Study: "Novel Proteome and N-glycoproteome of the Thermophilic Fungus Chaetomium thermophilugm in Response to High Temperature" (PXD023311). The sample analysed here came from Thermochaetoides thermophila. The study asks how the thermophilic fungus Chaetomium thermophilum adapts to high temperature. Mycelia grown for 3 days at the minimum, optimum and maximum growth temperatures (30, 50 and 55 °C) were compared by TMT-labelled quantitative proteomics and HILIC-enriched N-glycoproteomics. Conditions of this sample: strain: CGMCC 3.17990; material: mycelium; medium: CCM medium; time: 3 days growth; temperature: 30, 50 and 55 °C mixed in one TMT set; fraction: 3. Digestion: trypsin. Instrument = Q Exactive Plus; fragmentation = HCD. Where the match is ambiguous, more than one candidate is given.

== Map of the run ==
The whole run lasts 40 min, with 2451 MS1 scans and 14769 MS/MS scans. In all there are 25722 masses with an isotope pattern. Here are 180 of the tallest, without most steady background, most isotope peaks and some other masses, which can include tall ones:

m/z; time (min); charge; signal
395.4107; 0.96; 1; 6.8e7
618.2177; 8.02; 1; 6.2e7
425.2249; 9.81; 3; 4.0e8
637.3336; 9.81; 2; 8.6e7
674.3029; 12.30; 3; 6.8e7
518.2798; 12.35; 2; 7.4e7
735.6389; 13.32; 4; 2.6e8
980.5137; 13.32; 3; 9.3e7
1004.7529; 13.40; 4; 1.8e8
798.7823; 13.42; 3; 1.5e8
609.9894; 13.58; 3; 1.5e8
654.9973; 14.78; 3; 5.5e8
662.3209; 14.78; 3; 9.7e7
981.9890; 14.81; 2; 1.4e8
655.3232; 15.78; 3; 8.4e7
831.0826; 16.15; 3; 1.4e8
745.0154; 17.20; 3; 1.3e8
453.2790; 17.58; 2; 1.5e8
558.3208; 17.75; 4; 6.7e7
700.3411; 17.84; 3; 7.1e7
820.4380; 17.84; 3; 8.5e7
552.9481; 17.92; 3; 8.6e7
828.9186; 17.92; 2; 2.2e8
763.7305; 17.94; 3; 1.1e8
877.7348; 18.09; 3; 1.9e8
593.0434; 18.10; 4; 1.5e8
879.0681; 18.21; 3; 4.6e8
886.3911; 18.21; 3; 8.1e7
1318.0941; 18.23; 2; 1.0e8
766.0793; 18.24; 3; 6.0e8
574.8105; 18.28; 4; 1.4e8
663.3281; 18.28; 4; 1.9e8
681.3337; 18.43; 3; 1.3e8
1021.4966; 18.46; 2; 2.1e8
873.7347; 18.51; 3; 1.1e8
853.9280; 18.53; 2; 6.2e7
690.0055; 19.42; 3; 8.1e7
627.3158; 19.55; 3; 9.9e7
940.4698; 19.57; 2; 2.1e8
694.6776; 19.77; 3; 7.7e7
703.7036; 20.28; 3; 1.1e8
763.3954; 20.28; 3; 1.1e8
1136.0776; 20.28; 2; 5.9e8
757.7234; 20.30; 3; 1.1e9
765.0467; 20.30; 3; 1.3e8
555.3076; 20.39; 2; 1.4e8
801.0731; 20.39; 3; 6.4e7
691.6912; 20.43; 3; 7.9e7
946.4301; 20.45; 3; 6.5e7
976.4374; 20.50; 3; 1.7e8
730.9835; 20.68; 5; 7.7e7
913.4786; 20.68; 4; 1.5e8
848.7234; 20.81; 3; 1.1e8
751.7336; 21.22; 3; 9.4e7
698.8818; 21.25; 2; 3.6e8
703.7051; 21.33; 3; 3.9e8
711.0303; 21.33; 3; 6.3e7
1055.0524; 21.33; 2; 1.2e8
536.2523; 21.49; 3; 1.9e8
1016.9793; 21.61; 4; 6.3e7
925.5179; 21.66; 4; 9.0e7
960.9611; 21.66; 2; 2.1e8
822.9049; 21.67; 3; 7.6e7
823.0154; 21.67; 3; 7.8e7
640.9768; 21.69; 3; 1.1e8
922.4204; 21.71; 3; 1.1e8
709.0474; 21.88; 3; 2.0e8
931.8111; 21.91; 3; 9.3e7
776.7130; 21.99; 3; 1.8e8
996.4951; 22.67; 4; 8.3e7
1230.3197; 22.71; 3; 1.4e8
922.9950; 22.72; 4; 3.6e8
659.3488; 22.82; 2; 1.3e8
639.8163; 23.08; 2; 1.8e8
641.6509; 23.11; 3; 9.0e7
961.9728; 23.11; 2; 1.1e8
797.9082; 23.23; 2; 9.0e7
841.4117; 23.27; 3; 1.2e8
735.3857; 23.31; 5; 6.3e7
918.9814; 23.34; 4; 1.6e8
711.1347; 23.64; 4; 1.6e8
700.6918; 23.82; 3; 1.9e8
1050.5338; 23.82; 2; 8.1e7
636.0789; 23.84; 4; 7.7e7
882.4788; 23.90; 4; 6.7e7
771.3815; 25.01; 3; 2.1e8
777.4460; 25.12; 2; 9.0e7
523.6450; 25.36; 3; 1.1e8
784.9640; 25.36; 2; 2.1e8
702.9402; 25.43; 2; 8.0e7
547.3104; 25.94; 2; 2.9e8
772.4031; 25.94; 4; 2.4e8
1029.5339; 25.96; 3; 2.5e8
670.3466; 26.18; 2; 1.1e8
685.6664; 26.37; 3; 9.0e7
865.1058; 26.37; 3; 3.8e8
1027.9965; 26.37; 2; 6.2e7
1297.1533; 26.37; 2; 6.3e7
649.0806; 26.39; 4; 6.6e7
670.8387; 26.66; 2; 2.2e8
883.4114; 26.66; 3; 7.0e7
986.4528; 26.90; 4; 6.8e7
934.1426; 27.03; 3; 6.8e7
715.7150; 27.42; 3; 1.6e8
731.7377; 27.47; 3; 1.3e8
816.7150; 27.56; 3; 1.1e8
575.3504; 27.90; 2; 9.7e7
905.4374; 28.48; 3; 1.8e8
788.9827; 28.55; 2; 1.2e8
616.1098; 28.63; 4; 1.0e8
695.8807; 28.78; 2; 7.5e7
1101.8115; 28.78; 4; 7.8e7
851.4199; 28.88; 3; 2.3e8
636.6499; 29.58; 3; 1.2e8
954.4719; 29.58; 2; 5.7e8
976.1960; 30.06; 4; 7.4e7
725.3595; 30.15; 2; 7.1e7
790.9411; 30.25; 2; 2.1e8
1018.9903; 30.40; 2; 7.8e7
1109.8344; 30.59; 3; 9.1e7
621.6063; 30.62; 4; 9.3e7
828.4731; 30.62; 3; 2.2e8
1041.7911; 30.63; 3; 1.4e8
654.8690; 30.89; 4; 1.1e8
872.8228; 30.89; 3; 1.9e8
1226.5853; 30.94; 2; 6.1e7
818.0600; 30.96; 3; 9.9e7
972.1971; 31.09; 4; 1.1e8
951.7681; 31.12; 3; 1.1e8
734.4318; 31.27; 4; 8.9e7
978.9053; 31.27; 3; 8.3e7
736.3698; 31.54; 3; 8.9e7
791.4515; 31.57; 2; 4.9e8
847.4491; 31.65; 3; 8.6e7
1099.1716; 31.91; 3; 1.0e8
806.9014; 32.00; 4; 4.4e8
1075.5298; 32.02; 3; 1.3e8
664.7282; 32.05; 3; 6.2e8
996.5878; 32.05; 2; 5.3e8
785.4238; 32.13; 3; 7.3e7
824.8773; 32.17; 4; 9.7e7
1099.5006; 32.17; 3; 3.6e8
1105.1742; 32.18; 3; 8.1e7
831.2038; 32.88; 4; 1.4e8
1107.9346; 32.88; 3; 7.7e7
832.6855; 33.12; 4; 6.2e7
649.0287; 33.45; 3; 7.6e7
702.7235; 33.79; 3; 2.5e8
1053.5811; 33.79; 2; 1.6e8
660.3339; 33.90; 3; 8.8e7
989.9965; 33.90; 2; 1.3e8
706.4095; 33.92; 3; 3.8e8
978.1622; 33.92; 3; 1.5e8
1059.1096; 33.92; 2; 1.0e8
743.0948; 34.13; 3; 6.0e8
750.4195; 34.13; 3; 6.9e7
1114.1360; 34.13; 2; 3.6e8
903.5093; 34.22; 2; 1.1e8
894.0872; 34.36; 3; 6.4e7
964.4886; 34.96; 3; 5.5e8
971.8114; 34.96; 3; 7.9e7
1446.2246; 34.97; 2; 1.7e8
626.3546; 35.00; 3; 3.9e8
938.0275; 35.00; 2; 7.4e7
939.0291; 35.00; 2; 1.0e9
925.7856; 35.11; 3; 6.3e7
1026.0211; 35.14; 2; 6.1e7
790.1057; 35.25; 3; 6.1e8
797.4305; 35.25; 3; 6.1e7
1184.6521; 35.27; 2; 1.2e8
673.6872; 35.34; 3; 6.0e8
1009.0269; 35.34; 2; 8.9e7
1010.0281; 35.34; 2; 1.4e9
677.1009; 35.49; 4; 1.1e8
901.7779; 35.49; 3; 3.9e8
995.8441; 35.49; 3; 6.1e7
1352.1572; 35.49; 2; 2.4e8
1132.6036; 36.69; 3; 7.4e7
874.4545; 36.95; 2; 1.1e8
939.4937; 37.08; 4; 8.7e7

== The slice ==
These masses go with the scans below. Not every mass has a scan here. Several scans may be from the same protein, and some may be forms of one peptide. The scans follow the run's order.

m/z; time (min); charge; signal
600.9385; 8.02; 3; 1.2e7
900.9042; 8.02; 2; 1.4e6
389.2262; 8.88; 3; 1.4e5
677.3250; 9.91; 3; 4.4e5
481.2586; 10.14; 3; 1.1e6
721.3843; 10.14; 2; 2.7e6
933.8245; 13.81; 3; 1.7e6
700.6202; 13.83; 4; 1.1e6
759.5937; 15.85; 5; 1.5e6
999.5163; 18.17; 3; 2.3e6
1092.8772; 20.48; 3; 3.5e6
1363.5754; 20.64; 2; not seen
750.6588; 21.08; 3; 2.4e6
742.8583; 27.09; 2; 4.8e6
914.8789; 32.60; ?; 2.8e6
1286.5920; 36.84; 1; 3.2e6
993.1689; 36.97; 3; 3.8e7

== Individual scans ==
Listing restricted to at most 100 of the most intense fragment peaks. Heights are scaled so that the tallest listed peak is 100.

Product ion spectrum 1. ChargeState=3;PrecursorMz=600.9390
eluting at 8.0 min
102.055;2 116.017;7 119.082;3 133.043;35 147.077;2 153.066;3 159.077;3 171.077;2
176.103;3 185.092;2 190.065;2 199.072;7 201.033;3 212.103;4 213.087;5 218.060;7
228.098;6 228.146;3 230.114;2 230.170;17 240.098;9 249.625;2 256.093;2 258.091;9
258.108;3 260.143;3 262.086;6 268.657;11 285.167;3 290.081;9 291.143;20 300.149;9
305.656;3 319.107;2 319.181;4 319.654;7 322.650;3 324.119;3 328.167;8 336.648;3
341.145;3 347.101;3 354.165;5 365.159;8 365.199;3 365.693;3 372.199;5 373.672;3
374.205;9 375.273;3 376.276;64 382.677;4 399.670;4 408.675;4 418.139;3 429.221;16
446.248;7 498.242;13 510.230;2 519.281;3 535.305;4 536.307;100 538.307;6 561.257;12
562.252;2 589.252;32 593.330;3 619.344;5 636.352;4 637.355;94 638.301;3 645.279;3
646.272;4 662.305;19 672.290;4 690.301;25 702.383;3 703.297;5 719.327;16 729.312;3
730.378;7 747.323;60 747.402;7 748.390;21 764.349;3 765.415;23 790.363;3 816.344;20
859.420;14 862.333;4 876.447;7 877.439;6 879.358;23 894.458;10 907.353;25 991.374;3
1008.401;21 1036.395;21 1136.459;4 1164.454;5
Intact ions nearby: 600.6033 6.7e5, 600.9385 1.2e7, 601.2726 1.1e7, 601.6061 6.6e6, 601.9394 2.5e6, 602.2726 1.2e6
Ranked matches:
* RAGSGC(+57.02)TGC(+57.02)EQTC(+57.02)K(+229.16): 99%
From: lytic cellulose monooxygenase (C4-dehydrogenating) (CTHT_0022130, G0S408, Chaetomium thermophilum)
Interpreted peaks:
376.276,y1
536.307,y2
268.657,y2++
637.355,y3
319.181,y3++
765.415,y4
894.458,y5
228.146,b2
285.167,b3
372.199,b4
429.221,b5
589.252,b6
690.301,b7
747.323,b8
907.353,b9
1036.395,b10
1164.454,b11
519.281,y2-NH3
260.143,y2-NH3++
619.344,y3-H2O
747.402,y4-H2O
748.390,y4-NH3
374.205,y4-H2O++
876.447,y5-H2O
672.290,b7-H2O
336.648,b7-H2O++
729.312,b8-H2O
365.159,b8-H2O++
561.257,a6
662.305,a7
719.327,a8
879.358,a9
1008.401,a10
1136.459,a11
159.077,int. TG
190.065,int. GC(+57.02)-CO
212.103,int. QT-H2O
218.060,int. GC(+57.02)
230.114,int. QT
240.098,int. EQ-H2O
258.108,int. EQ
262.086,int. C(+57.02)T
290.081,int. C(+57.02)E
319.107,int. GC(+57.02)T
347.101,int. GC(+57.02)E
418.139,int. C(+57.02)EQ
102.055,E immonium
133.043,C(cam) immonium
230.170,whole tag

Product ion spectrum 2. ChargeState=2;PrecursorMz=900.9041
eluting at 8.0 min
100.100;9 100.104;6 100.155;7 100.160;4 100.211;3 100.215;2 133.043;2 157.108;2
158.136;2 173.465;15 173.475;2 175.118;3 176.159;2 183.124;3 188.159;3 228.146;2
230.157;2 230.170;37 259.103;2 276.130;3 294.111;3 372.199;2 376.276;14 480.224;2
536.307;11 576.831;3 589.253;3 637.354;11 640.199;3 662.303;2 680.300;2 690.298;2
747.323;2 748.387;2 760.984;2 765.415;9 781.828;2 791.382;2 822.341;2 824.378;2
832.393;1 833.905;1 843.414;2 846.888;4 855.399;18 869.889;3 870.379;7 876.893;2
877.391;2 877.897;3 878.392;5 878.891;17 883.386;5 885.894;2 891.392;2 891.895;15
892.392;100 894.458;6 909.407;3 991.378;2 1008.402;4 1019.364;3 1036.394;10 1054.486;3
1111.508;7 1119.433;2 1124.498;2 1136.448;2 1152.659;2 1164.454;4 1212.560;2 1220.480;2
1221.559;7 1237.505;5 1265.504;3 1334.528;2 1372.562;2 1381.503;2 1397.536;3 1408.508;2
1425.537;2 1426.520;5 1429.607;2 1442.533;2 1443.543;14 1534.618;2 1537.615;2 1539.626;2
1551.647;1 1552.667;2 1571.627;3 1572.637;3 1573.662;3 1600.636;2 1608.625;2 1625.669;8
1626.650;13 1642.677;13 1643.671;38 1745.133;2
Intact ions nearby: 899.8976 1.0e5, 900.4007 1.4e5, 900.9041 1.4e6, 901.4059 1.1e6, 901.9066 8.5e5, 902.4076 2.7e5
Same neutral mass as scan 1, at another charge and at about the same time. The peaks in common include scan 1's b8, b10, b11, y1, y2, y3, y4 and y5.
Ranked matches:
* RAGSGC(+57.02)TGC(+57.02)EQTC(+57.02)K(+229.16): 99%
From: lytic cellulose monooxygenase (C4-dehydrogenating) (CTHT_0022130, G0S408, Chaetomium thermophilum)
Interpreted peaks:
376.276,y1
536.307,y2
637.354,y3
765.415,y4
894.458,y5
1054.486,y6
1111.508,y7
1212.560,y8
1429.607,y10
1573.662,y12
228.146,b2
372.199,b4
589.253,b6
690.298,b7
747.323,b8
1036.394,b10
1164.454,b11
1265.504,b12
1425.537,b13
748.387,y4-NH3
1019.364,b10-NH3
1408.508,b13-NH3
662.303,a7
1008.402,a10
1237.505,a12
1397.536,a13
891.895,precursor-H2O++
892.392,precursor-NH3++
133.043,C(cam) immonium
230.170,whole tag

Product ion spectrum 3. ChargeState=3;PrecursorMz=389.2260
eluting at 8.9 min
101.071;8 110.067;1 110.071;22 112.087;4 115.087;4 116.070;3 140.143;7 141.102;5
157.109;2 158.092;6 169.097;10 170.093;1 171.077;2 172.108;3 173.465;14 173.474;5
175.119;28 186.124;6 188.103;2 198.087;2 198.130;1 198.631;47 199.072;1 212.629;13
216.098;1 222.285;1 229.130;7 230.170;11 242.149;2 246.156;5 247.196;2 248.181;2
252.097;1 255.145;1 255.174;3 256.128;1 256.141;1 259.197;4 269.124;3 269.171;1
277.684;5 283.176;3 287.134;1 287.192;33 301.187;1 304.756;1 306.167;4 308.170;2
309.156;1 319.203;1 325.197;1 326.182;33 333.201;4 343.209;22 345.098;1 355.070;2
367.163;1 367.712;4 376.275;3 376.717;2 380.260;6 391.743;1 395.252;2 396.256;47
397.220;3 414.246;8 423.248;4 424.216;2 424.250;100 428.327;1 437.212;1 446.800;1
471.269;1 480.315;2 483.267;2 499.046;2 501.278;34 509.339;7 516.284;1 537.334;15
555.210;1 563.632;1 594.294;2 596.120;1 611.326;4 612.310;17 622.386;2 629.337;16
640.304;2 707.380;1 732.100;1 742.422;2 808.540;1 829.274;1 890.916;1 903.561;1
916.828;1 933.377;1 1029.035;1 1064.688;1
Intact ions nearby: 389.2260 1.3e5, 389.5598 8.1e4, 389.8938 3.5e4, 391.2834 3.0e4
Ranked matches:
* (+229.16)-GHIQSAPAR: 99%
From: Cytochrome c oxidase polypeptide V (CTHT_0001220, G0RZ05, Chaetomium thermophilum)
Interpreted peaks:
175.119,y1
246.156,y2
343.209,y3
172.108,y3++
414.246,y4
501.278,y5
629.337,y6
742.422,y7
287.192,b1
424.250,b2
212.629,b2++
537.334,b3
269.171,b3++
333.201,b4++
376.717,b5++
157.109,y1-H2O
158.092,y1-NH3
229.130,y2-NH3
325.197,y3-H2O
326.182,y3-NH3
397.220,y4-NH3
483.267,y5-H2O
611.326,y6-H2O
612.310,y6-NH3
306.167,y6-H2O++
367.712,b5-H2O++
259.197,a1
396.256,a2
509.339,a3
141.102,int. AP-CO
169.097,int. AP
188.103,int. QS-CO
198.087,int. QS-H2O
216.098,int. QS
242.149,int. IQ
256.128,int. SAP
269.124,int. QSA-H2O
287.134,int. QSA
101.071,Q immonium
110.071,H immonium
112.087,R-NH3 immonium
230.170,whole tag

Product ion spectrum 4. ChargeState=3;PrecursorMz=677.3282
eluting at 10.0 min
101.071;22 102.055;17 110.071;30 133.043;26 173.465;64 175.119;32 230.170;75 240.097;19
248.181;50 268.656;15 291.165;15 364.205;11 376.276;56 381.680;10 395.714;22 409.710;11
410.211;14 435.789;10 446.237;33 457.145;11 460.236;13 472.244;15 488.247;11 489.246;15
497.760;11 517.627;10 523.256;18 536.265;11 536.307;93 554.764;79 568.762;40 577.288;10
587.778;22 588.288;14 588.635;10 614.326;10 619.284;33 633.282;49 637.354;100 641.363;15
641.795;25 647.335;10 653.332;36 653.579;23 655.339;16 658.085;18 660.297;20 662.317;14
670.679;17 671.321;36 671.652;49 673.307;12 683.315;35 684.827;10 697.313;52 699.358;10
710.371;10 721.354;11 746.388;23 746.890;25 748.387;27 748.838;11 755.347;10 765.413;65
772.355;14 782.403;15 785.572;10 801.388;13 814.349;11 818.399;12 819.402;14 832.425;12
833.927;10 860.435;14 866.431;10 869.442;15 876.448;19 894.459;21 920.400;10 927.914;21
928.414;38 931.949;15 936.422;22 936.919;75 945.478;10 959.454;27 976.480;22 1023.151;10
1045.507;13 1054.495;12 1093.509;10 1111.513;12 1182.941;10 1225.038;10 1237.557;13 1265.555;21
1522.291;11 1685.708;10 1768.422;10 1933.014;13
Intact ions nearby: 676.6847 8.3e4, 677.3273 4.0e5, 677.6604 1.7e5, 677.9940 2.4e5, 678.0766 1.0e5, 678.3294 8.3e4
Compared with scan 1, this peptide measures about 229.17 Da heavier. Recurring here: scan 1's y1, y2, y2++, y3, y4 and y5. Shifted by that mass: that scan's b8 to 976.480, b10 to 1265.555.
Ranked matches:
* (+229.16)-RAGSGC(+57.02)TGC(+57.02)EQTC(+57.02)K(+229.16): 99%
From: lytic cellulose monooxygenase (C4-dehydrogenating) (CTHT_0022130, G0S408, Chaetomium thermophilum)
Interpreted peaks:
376.276,y1
536.307,y2
268.656,y2++
637.354,y3
765.413,y4
894.459,y5
1054.495,y6
1111.513,y7
409.710,b6++
460.236,b7++
976.480,b8
568.762,b9++
1265.555,b10
633.282,b10++
697.313,b11++
748.387,y4-NH3
876.448,y5-H2O
1093.509,y7-H2O
814.349,y13-NH3++
641.363,b5-NH3
801.388,b6-NH3
959.454,b8-NH3
1237.557,a10
671.321,precursor-H2O+++
671.652,precursor-NH3+++
101.071,Q immonium
102.055,E immonium
133.043,C(cam) immonium
230.170,whole tag

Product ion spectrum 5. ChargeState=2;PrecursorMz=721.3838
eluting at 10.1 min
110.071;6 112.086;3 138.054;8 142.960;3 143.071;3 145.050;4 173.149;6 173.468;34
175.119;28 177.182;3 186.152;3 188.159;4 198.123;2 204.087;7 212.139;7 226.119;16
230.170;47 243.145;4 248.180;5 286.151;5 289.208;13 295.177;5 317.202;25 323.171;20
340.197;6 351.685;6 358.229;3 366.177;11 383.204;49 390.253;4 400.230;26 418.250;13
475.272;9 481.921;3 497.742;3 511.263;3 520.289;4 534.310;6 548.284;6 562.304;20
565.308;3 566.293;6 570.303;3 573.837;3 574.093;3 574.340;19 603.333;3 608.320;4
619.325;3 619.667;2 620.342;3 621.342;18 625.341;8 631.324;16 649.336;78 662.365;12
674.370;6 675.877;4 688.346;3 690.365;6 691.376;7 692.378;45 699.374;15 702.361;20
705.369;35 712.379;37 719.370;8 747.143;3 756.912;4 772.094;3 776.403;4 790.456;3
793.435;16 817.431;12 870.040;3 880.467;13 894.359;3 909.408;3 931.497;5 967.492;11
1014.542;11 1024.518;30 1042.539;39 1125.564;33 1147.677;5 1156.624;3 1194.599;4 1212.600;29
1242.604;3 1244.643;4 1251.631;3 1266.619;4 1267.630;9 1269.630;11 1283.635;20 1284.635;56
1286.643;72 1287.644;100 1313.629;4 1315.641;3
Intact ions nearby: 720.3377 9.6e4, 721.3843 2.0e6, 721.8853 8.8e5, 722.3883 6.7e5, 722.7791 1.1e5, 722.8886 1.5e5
Ranked matches:
* (+229.16)-STGSSAPPQPQR: 99%
From: C3H1-type domain-containing protein (CTHT_0009160, G0S088, Chaetomium thermophilum)
Interpreted peaks:
175.119,y1
400.230,y3
625.341,y5
793.435,y7
880.467,y8
967.492,y9
1024.518,y10
1125.564,y11
317.202,b1
418.250,b2
475.272,b3
562.304,b4
649.336,b5
817.431,b7
1042.539,b9
286.151,y2-NH3
383.204,y3-NH3
511.263,y4-NH3
608.320,y5-NH3
705.369,y6-NH3
776.403,y7-NH3
631.324,b5-H2O
702.361,b6-H2O
289.208,a1
390.253,a2
534.310,a4
621.342,a5
1014.542,a9
712.379,precursor-H2O++
198.123,int. PQ-CO
226.119,int. PQ
323.171,int. PPQ
548.284,int. PPQPQ
112.086,R-NH3 immonium
230.170,whole tag

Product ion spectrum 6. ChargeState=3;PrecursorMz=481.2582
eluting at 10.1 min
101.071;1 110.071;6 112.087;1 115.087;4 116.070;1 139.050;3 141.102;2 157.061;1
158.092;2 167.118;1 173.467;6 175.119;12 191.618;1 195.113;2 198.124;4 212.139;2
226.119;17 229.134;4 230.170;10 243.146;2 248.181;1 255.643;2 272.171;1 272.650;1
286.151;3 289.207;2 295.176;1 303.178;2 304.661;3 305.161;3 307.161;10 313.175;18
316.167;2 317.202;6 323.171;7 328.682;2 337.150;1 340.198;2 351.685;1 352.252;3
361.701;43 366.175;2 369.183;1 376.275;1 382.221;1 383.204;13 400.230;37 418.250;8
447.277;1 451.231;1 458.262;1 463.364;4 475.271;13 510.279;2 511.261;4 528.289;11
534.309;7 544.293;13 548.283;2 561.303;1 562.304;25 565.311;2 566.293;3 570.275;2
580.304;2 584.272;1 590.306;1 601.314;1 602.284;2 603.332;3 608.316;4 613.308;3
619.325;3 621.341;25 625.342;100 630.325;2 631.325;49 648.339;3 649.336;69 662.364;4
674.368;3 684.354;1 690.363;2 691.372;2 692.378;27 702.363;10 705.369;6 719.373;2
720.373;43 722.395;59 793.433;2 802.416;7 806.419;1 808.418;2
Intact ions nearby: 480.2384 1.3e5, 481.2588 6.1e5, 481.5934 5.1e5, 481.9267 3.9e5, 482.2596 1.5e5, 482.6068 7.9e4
Same neutral mass as scan 5, in a different charge state and at about the same time. Shared peaks include scan 5's b2, b3, b4, b5, y1, y3, y5 and y7.
Ranked matches:
* (+229.16)-STGSSAPPQPQR: 99%
From: C3H1-type domain-containing protein (CTHT_0009160, G0S088, Chaetomium thermophilum)
Interpreted peaks:
175.119,y1
303.178,y2
400.230,y3
528.289,y4
625.342,y5
313.175,y5++
722.395,y6
361.701,y6++
793.433,y7
323.171,y9+++
317.202,b1
418.250,b2
475.271,b3
562.304,b4
649.336,b5
720.373,b6
158.092,y1-NH3
286.151,y2-NH3
382.221,y3-H2O
383.204,y3-NH3
510.279,y4-H2O
511.261,y4-NH3
608.316,y5-NH3
304.661,y5-NH3++
705.369,y6-NH3
544.293,b4-H2O
631.325,b5-H2O
702.363,b6-H2O
289.207,a1
447.277,a3
534.309,a4
621.341,a5
692.378,a6
167.118,int. PP-CO
195.113,int. PP
198.124,int. PQ-CO
226.119,int. PQ
451.231,int. PQPQ
548.283,int. PPQPQ
101.071,Q immonium
112.087,R-NH3 immonium
230.170,whole tag

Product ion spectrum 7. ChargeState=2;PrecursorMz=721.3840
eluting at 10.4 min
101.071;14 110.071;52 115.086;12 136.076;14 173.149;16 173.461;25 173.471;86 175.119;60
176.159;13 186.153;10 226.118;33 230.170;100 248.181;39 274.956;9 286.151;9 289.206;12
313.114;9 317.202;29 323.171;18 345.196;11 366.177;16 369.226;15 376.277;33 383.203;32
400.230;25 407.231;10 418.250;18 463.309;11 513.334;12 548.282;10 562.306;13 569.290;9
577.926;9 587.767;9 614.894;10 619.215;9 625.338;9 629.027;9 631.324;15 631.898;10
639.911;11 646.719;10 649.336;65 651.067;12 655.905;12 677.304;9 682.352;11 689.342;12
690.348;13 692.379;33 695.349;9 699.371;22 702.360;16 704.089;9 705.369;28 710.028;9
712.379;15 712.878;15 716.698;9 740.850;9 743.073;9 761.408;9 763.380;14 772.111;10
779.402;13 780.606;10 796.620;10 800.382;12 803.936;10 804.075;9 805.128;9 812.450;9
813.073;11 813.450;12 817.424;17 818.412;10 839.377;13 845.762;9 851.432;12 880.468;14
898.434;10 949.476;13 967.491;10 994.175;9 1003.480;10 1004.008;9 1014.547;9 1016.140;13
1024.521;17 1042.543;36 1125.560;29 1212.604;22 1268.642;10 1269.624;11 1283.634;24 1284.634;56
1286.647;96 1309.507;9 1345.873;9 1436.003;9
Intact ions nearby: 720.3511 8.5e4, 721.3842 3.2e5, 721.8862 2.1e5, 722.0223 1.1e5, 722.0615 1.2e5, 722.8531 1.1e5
The same precursor as scan 5 and at about the same time. The peaks in common include scan 5's b9, y1, y3, y5, y8, y9, y10 and y11.
Ranked matches:
* (+229.16)-STGSSAPPQPQR: 99%
From: C3H1-type domain-containing protein (CTHT_0009160, G0S088, Chaetomium thermophilum)
Interpreted peaks:
175.119,y1
400.230,y3
625.338,y5
880.468,y8
967.491,y9
1024.521,y10
1125.560,y11
317.202,b1
418.250,b2
562.306,b4
649.336,b5
817.424,b7
1042.543,b9
286.151,y2-NH3
383.203,y3-NH3
705.369,y6-NH3
949.476,y9-H2O
631.324,b5-H2O
702.360,b6-H2O
289.206,a1
1014.547,a9
712.379,precursor-H2O++
712.878,precursor-NH3++
323.171,int. PPQ
548.282,int. PPQPQ
101.071,Q immonium
230.170,whole tag

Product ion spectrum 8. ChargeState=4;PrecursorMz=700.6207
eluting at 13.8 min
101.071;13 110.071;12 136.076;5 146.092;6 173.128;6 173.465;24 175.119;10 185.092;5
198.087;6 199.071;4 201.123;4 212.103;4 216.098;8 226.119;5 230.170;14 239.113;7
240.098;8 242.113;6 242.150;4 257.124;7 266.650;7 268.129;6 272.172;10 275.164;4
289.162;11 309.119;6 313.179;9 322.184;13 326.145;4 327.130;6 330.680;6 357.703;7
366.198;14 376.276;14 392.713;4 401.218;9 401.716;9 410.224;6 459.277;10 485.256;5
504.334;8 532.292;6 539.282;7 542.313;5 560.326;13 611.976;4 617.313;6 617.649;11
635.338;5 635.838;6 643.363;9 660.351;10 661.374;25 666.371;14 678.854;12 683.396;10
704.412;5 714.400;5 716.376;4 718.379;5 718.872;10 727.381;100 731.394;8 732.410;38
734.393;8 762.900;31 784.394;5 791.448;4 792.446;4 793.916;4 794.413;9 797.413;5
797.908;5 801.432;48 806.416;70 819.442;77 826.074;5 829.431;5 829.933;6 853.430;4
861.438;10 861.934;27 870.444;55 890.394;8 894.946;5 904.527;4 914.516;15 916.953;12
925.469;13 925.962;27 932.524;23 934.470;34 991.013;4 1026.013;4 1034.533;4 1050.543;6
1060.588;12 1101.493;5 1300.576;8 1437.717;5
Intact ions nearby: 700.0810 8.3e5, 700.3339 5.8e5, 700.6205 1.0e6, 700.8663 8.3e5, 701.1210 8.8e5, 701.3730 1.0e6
Ranked matches:
* (+229.16)-TQTTASIQQSAPSTTQQQPSARPR: 99%
From: Iron-sulfur assembly protein 1 (CTHT_0000960, G0RYX9, Chaetomium thermophilum)
Interpreted peaks:
175.119,y1
272.172,y2
683.396,y6
635.338,y11++
678.854,y12++
727.381,y13++
485.256,y13+++
762.900,y14++
806.416,y15++
870.444,y16++
934.470,y17++
991.013,y18++
1034.533,y19++
459.277,b2
560.326,b3
661.374,b4
732.410,b5
819.442,b6
932.524,b7
1060.588,b8
666.371,y6-NH3
1050.543,y9-NH3
718.379,y13-H2O++
718.872,y13-NH3++
797.413,y15-H2O++
797.908,y15-NH3++
861.438,y16-H2O++
861.934,y16-NH3++
925.469,y17-H2O++
925.962,y17-NH3++
1026.013,y19-NH3++
542.313,b3-H2O
643.363,b4-H2O
714.400,b5-H2O
801.432,b6-H2O
914.516,b7-H2O
704.412,a5
791.448,a6
904.527,a7
173.128,int. SI-CO
185.092,int. PS
198.087,int. QS-H2O
201.123,int. SI
216.098,int. QS
226.119,int. QP
242.150,int. IQ
257.124,int. QQ
101.071,Q immonium
230.170,whole tag
635.838,y11++ isotope

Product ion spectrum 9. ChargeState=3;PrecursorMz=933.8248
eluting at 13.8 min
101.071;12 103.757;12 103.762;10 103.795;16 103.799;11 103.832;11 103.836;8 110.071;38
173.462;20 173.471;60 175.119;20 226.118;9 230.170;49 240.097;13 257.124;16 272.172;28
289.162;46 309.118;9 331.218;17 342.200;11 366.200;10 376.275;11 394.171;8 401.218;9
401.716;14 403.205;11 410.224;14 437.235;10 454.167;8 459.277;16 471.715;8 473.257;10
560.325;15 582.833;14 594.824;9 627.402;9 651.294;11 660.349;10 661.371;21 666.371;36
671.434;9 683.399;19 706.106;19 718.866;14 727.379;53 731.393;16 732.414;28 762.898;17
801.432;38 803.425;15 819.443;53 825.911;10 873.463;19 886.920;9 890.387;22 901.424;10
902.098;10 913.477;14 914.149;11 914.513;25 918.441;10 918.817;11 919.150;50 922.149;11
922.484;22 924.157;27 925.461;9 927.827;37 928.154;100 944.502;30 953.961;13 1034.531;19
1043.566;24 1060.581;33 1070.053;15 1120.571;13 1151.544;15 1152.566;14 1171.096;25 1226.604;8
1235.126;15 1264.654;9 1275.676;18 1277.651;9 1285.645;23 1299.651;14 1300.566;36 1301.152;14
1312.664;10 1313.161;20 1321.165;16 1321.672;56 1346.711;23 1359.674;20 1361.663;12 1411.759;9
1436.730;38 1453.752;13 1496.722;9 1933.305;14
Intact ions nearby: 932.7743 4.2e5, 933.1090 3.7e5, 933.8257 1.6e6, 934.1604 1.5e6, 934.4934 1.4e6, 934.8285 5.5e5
Same neutral mass as scan 8, in a different charge state and at about the same time. Recurring here: that scan's b6, b8, y1, y2, y6, y13++, y14++ and y19++.
Ranked matches:
* (+229.16)-TQTTASIQQSAPSTTQQQPSARPR: 99%
From: Iron-sulfur assembly protein 1 (CTHT_0000960, G0RYX9, Chaetomium thermophilum)
Interpreted peaks:
175.119,y1
272.172,y2
683.399,y6
342.200,y6++
1453.752,y13
727.379,y13++
762.898,y14++
1034.531,y19++
1070.053,y20++
1120.571,y21++
1171.096,y22++
1235.126,y23++
331.218,b1
459.277,b2
560.325,b3
661.371,b4
732.414,b5
819.443,b6
1060.581,b8
1275.676,b10
1346.711,b11
1264.654,b22++
666.371,y6-NH3
922.484,y8-NH3
1436.730,y13-NH3
718.866,y13-NH3++
925.461,y17-H2O++
1226.604,y23-NH3++
801.432,b6-H2O
914.513,b7-H2O
1043.566,b8-NH3
927.827,precursor-H2O+++
928.154,precursor-NH3+++
226.118,int. QP
257.124,int. QQ
101.071,Q immonium
230.170,whole tag

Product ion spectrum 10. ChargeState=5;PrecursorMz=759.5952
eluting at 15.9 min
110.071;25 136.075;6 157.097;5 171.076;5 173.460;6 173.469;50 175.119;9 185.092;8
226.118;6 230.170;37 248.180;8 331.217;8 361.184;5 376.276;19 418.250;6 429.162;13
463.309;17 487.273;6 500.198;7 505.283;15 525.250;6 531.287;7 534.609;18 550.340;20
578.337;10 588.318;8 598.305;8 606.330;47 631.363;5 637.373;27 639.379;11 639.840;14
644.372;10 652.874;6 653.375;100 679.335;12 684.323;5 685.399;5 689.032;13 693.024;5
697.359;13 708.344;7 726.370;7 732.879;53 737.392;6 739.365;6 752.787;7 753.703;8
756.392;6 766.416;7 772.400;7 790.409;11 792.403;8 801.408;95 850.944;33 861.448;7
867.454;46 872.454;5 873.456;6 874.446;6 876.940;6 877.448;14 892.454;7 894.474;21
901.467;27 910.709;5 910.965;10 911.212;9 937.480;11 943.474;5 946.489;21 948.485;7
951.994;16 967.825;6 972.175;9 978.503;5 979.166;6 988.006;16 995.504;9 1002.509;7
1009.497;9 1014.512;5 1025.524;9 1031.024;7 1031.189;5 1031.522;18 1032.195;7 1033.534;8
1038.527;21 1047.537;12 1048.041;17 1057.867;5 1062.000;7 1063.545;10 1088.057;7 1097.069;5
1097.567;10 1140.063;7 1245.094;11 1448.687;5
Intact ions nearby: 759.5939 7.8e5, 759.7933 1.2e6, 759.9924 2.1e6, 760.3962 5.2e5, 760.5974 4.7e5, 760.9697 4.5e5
Ranked matches:
* (+229.16)-TSSTPSASK(+229.16)PDTDASTTVHADRIDQESSSK(+229.16): 99%
From: Fe2OG dioxygenase domain-containing protein (CTHT_0047190, G0S9U3, Chaetomium thermophilum)
Interpreted peaks:
376.276,y1
463.309,y2
550.340,y3
637.373,y4
766.416,y5
894.474,y6
1009.497,y7
639.840,y9++
697.359,y10++
732.879,y11++
801.408,y12++
534.609,y12+++
850.944,y13++
901.467,y14++
951.994,y15++
995.504,y16++
1031.024,y17++
1245.094,y21++
978.503,y23+++
1031.189,y25+++
1063.545,y26+++
331.217,b1
418.250,b2
505.283,b3
606.330,b4
790.409,b6
861.448,b7
948.485,b8
653.375,b9++
867.454,b13++
946.489,b15++
1047.537,b17++
1097.069,b18++
877.448,y6-NH3
792.403,y12-H2O++
892.454,y14-H2O++
943.474,y15-NH3++
487.273,b3-H2O
588.318,b4-H2O
772.400,b6-H2O
644.372,b9-H2O++
937.480,b15-H2O++
988.006,b16-H2O++
1038.527,b17-H2O++
1088.057,b18-H2O++
578.337,a4
157.097,int. PS-CO
185.092,int. PS
429.162,int. PDTD
500.198,int. PDTDA
110.071,H immonium
230.170,whole tag
1031.522,y25+++ isotope
1048.041,b17++ isotope
1097.567,b18++ isotope

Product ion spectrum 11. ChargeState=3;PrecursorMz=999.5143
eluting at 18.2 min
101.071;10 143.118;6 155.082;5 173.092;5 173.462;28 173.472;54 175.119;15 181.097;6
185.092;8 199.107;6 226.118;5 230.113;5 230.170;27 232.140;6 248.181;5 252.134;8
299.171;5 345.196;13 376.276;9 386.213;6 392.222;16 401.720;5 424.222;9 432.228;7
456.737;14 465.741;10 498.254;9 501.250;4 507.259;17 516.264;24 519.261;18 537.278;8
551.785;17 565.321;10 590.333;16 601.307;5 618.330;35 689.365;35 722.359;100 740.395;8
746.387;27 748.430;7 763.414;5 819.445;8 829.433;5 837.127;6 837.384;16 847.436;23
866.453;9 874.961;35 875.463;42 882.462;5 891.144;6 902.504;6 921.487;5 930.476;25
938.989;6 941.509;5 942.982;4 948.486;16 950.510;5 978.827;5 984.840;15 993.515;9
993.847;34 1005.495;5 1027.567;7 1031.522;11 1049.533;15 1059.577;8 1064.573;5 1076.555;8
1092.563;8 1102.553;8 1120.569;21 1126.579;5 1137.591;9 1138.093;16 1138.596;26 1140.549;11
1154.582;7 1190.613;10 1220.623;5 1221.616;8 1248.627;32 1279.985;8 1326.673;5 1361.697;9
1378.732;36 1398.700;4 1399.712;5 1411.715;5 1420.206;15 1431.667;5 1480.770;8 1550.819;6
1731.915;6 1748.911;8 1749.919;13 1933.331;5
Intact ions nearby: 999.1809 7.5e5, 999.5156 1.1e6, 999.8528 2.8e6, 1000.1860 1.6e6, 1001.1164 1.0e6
Ranked matches:
* (+229.16)-DSSVAGTTTAQPTATPSK(+229.16)DGQGTFGR: 99%
From: Nucleoporin NIC96 (NIC96, G0S024, Chaetomium thermophilum)
Interpreted peaks:
175.119,y1
232.140,y2
537.278,y5
722.359,y7
837.384,y8
1378.732,y11
740.395,y12++
1550.819,y13
1748.911,y15
874.961,y15++
938.989,y16++
1154.582,y21++
1326.673,y25++
345.196,b1
432.228,b2
519.261,b3
618.330,b4
689.365,b5
746.387,b6
847.436,b7
948.486,b8
1049.533,b9
1120.569,b10
1248.627,b11
1138.093,b19++
1411.715,b25++
1361.697,y11-NH3
866.453,y15-NH3++
501.250,b3-H2O
829.433,b7-H2O
930.476,b8-H2O
1031.522,b9-H2O
1102.553,b10-H2O
590.333,a4
819.445,a7
993.515,precursor-H2O+++
993.847,precursor-NH3+++
155.082,int. TA-H2O
173.092,int. TA
181.097,int. PT-H2O
185.092,int. PS
199.107,int. PT
226.118,int. QP
230.113,int. AGT
101.071,Q immonium
230.170,whole tag
875.463,y15++ isotope
1138.596,b19++ isotope
1749.919,y15 isotope

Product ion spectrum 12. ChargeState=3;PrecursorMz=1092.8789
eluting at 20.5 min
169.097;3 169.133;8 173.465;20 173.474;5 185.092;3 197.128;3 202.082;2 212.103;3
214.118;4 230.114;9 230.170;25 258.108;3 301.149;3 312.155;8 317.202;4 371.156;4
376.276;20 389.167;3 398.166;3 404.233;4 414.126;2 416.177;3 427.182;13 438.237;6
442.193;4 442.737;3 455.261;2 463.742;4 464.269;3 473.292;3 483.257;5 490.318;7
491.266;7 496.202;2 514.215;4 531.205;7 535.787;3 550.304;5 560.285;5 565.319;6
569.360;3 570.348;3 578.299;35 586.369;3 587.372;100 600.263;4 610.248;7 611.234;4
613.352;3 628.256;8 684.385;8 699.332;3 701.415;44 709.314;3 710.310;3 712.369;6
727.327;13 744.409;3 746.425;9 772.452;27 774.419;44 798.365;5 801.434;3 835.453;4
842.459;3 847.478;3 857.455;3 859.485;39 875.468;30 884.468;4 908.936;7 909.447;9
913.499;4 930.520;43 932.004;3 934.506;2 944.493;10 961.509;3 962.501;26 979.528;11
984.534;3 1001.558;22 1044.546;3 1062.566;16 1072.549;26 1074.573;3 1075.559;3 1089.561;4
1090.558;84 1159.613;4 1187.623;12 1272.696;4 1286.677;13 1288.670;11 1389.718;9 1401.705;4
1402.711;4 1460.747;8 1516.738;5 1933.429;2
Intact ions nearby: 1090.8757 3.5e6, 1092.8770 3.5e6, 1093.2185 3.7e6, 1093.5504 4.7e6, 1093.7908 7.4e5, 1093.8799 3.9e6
Ranked matches:
* (+229.16)-SSSSPVTSQPVDDSNVATTDAAASANPNK(+229.16): 99%
From: Rhodanese domain-containing protein (CTHT_0022760, G0S4G8, Chaetomium thermophilum)
Interpreted peaks:
376.276,y1
490.318,y2
587.372,y3
701.415,y4
772.452,y5
859.485,y6
930.520,y7
1001.558,y8
1288.670,y11
1389.718,y12
1460.747,y13
317.202,b1
404.233,b2
491.266,b3
578.299,b4
774.419,b6
875.468,b7
962.501,b8
1090.558,b9
1286.677,b11
1401.705,b12
1516.738,b13
473.292,y2-NH3
569.360,y3-H2O
570.348,y3-NH3
684.385,y4-NH3
842.459,y6-NH3
913.499,y7-NH3
984.534,y8-NH3
560.285,b4-H2O
857.455,b7-H2O
944.493,b8-H2O
1072.549,b9-H2O
550.304,a4
746.425,a6
847.478,a7
934.506,a8
1062.566,a9
169.133,int. PV-CO
185.092,int. SP
197.128,int. PV
202.082,int. SN
212.103,int. NP
214.118,int. NV
230.114,int. AAS
258.108,int. DAA
301.149,int. SNV
312.155,int. PVD
389.167,int. ATTD
416.177,int. DSNV
427.182,int. PVDD
514.215,int. PVDDS
628.256,int. PVDDSN
230.170,whole tag
1402.711,b12 isotope

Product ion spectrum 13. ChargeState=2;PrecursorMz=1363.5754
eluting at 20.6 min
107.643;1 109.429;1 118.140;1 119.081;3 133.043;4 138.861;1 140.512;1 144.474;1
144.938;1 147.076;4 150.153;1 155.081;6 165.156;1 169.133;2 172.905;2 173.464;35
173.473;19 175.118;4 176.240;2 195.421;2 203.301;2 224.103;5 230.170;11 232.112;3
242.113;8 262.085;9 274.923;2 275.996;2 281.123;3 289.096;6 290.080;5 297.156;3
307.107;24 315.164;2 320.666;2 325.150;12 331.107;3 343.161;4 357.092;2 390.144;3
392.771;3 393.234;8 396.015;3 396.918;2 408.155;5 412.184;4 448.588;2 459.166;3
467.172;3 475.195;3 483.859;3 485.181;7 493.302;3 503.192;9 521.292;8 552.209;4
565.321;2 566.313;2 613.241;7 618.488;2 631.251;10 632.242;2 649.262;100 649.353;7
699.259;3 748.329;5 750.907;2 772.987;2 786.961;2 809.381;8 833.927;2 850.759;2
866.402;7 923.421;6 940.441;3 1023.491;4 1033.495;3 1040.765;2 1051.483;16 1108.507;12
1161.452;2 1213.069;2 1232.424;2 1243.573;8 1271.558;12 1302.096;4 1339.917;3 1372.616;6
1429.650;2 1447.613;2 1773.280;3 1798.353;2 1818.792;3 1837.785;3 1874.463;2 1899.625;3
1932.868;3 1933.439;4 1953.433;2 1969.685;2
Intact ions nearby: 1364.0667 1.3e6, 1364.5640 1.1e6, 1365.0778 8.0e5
Ranked matches:
* (+229.16)-YQQC(+57.02)GGQGYTGC(+57.02)TQC(+57.02)VPGSTC(+57.02)Q: 99%
From: lytic cellulose monooxygenase (C4-dehydrogenating) (CTHT_0022130, G0S408, Chaetomium thermophilum)
Interpreted peaks:
147.076,y1
307.107,y2
408.155,y3
552.209,y5
649.262,y6
748.329,y7
393.234,b1
521.292,b2
649.353,b3
809.381,b4
866.402,b5
923.421,b6
1051.483,b7
1108.507,b8
1271.558,b9
1372.616,b10
1429.650,b11
289.096,y2-H2O
290.080,y2-NH3
390.144,y3-H2O
631.251,y6-H2O
493.302,a2
1023.491,a7
1243.573,a9
155.081,int. PG
224.103,int. PGS-H2O
242.113,int. PGS
262.085,int. C(+57.02)T
343.161,int. PGST
503.192,int. PGSTC(+57.02)
133.043,C(cam) immonium
230.170,whole tag

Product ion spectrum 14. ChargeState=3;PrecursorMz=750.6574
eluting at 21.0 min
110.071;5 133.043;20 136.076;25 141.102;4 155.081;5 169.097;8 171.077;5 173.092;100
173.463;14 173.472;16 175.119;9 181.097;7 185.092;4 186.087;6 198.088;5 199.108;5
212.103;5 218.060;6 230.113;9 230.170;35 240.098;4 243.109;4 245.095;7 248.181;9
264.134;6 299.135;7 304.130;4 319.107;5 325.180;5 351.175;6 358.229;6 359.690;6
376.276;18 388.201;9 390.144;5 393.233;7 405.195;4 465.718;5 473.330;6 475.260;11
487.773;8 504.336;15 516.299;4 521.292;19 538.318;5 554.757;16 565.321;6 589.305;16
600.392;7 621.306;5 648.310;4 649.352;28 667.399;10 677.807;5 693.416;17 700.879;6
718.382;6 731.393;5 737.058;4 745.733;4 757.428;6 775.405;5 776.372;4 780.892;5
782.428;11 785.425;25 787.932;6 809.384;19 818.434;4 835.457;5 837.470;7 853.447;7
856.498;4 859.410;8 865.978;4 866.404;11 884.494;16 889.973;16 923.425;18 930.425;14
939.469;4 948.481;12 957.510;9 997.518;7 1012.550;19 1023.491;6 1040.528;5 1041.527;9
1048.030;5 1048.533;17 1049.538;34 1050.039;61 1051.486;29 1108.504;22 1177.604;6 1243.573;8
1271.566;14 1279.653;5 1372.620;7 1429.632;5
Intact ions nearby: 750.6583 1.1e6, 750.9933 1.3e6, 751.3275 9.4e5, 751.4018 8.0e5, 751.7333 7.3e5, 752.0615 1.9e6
Compared with scan 13, the neutral mass is about 476.19 Da lighter. The peaks in common include scan 13's b4, b5, b6, b7, b8, b9, b10 and b11.
Ranked matches:
* (+229.16)-YQQC(+57.02)GGQGYTGC(+57.02)TQC(+57.02)VPG: 99%
From: lytic cellulose monooxygenase (C4-dehydrogenating) (CTHT_0022130, G0S408, Chaetomium thermophilum)
Interpreted peaks:
173.092,y2
393.233,b1
521.292,b2
649.352,b3
809.384,b4
866.404,b5
923.425,b6
1051.486,b7
1108.504,b8
1271.566,b9
1372.620,b10
1429.632,b11
155.081,y2-H2O
1023.491,a7
1243.573,a9
243.109,int. GGQ
319.107,int. TGC(+57.02)
390.144,int. C(+57.02)TQ
133.043,C(cam) immonium
136.076,Y immonium
230.170,whole tag

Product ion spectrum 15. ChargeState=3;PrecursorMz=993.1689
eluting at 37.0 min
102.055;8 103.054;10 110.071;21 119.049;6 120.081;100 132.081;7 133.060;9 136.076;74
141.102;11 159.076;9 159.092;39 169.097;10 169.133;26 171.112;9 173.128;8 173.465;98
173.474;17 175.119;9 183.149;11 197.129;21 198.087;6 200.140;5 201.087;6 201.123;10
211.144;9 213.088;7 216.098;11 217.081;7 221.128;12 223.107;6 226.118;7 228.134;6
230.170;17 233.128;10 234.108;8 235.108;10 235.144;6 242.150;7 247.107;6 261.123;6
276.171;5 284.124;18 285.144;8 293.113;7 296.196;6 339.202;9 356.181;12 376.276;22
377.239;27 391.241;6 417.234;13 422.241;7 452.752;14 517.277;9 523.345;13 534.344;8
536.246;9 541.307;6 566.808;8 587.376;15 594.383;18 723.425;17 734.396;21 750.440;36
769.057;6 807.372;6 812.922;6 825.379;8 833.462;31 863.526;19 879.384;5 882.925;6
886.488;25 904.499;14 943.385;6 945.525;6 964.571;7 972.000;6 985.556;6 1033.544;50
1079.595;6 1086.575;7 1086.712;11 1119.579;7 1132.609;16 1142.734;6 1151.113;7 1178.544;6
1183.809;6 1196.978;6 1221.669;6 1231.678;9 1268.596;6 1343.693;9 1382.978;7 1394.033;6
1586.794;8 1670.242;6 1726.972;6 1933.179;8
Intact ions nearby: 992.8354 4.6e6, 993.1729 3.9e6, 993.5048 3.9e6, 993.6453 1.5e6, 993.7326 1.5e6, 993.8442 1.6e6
Ranked matches: unidentified

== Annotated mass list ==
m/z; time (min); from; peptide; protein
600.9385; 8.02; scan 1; RAGSGC(+57.02)TGC(+57.02)EQTC(+57.02)K(+229.16); lytic cellulose monooxygenase (C4-dehydrogenating) (G0S408)
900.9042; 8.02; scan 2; RAGSGC(+57.02)TGC(+57.02)EQTC(+57.02)K(+229.16); lytic cellulose monooxygenase (C4-dehydrogenating) (G0S408)
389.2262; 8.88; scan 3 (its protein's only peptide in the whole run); (+229.16)-GHIQSAPAR; Cytochrome c oxidase polypeptide V (G0RZ05) (rests on one peptide)
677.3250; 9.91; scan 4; (+229.16)-RAGSGC(+57.02)TGC(+57.02)EQTC(+57.02)K(+229.16); lytic cellulose monooxygenase (C4-dehydrogenating) (G0S408)
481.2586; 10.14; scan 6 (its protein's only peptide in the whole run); (+229.16)-STGSSAPPQPQR; C3H1-type domain-containing protein (G0S088) (rests on one peptide)
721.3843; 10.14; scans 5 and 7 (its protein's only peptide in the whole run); (+229.16)-STGSSAPPQPQR; C3H1-type domain-containing protein (G0S088) (rests on one peptide)
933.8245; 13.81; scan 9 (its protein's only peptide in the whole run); (+229.16)-TQTTASIQQSAPSTTQQQPSARPR; Iron-sulfur assembly protein 1 (G0RYX9) (rests on one peptide)
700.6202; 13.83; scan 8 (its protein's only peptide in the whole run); (+229.16)-TQTTASIQQSAPSTTQQQPSARPR; Iron-sulfur assembly protein 1 (G0RYX9) (rests on one peptide)
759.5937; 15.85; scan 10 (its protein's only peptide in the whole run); (+229.16)-TSSTPSASK(+229.16)PDTDASTTVHADRIDQESSSK(+229.16); Fe2OG dioxygenase domain-containing protein (G0S9U3) (rests on one peptide)
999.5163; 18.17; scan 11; (+229.16)-DSSVAGTTTAQPTATPSK(+229.16)DGQGTFGR; NIC96
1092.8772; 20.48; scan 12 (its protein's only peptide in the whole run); (+229.16)-SSSSPVTSQPVDDSNVATTDAAASANPNK(+229.16); Rhodanese domain-containing protein (G0S4G8) (rests on one peptide)
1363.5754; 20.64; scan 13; (+229.16)-YQQC(+57.02)GGQGYTGC(+57.02)TQC(+57.02)VPGSTC(+57.02)Q; lytic cellulose monooxygenase (C4-dehydrogenating) (G0S408)
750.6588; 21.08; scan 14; (+229.16)-YQQC(+57.02)GGQGYTGC(+57.02)TQC(+57.02)VPG; lytic cellulose monooxygenase (C4-dehydrogenating) (G0S408)
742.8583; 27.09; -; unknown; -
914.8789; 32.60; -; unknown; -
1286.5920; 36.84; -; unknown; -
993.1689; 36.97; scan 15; unknown; -

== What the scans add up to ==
- Scans 1, 2, 4, 13 and 14: 3 peptides of lytic cellulose monooxygenase (C4-dehydrogenating) (CTHT_0022130, G0S408, Chaetomium thermophilum). These scans cover residues 247-260 and 290-311 of its 322 residues.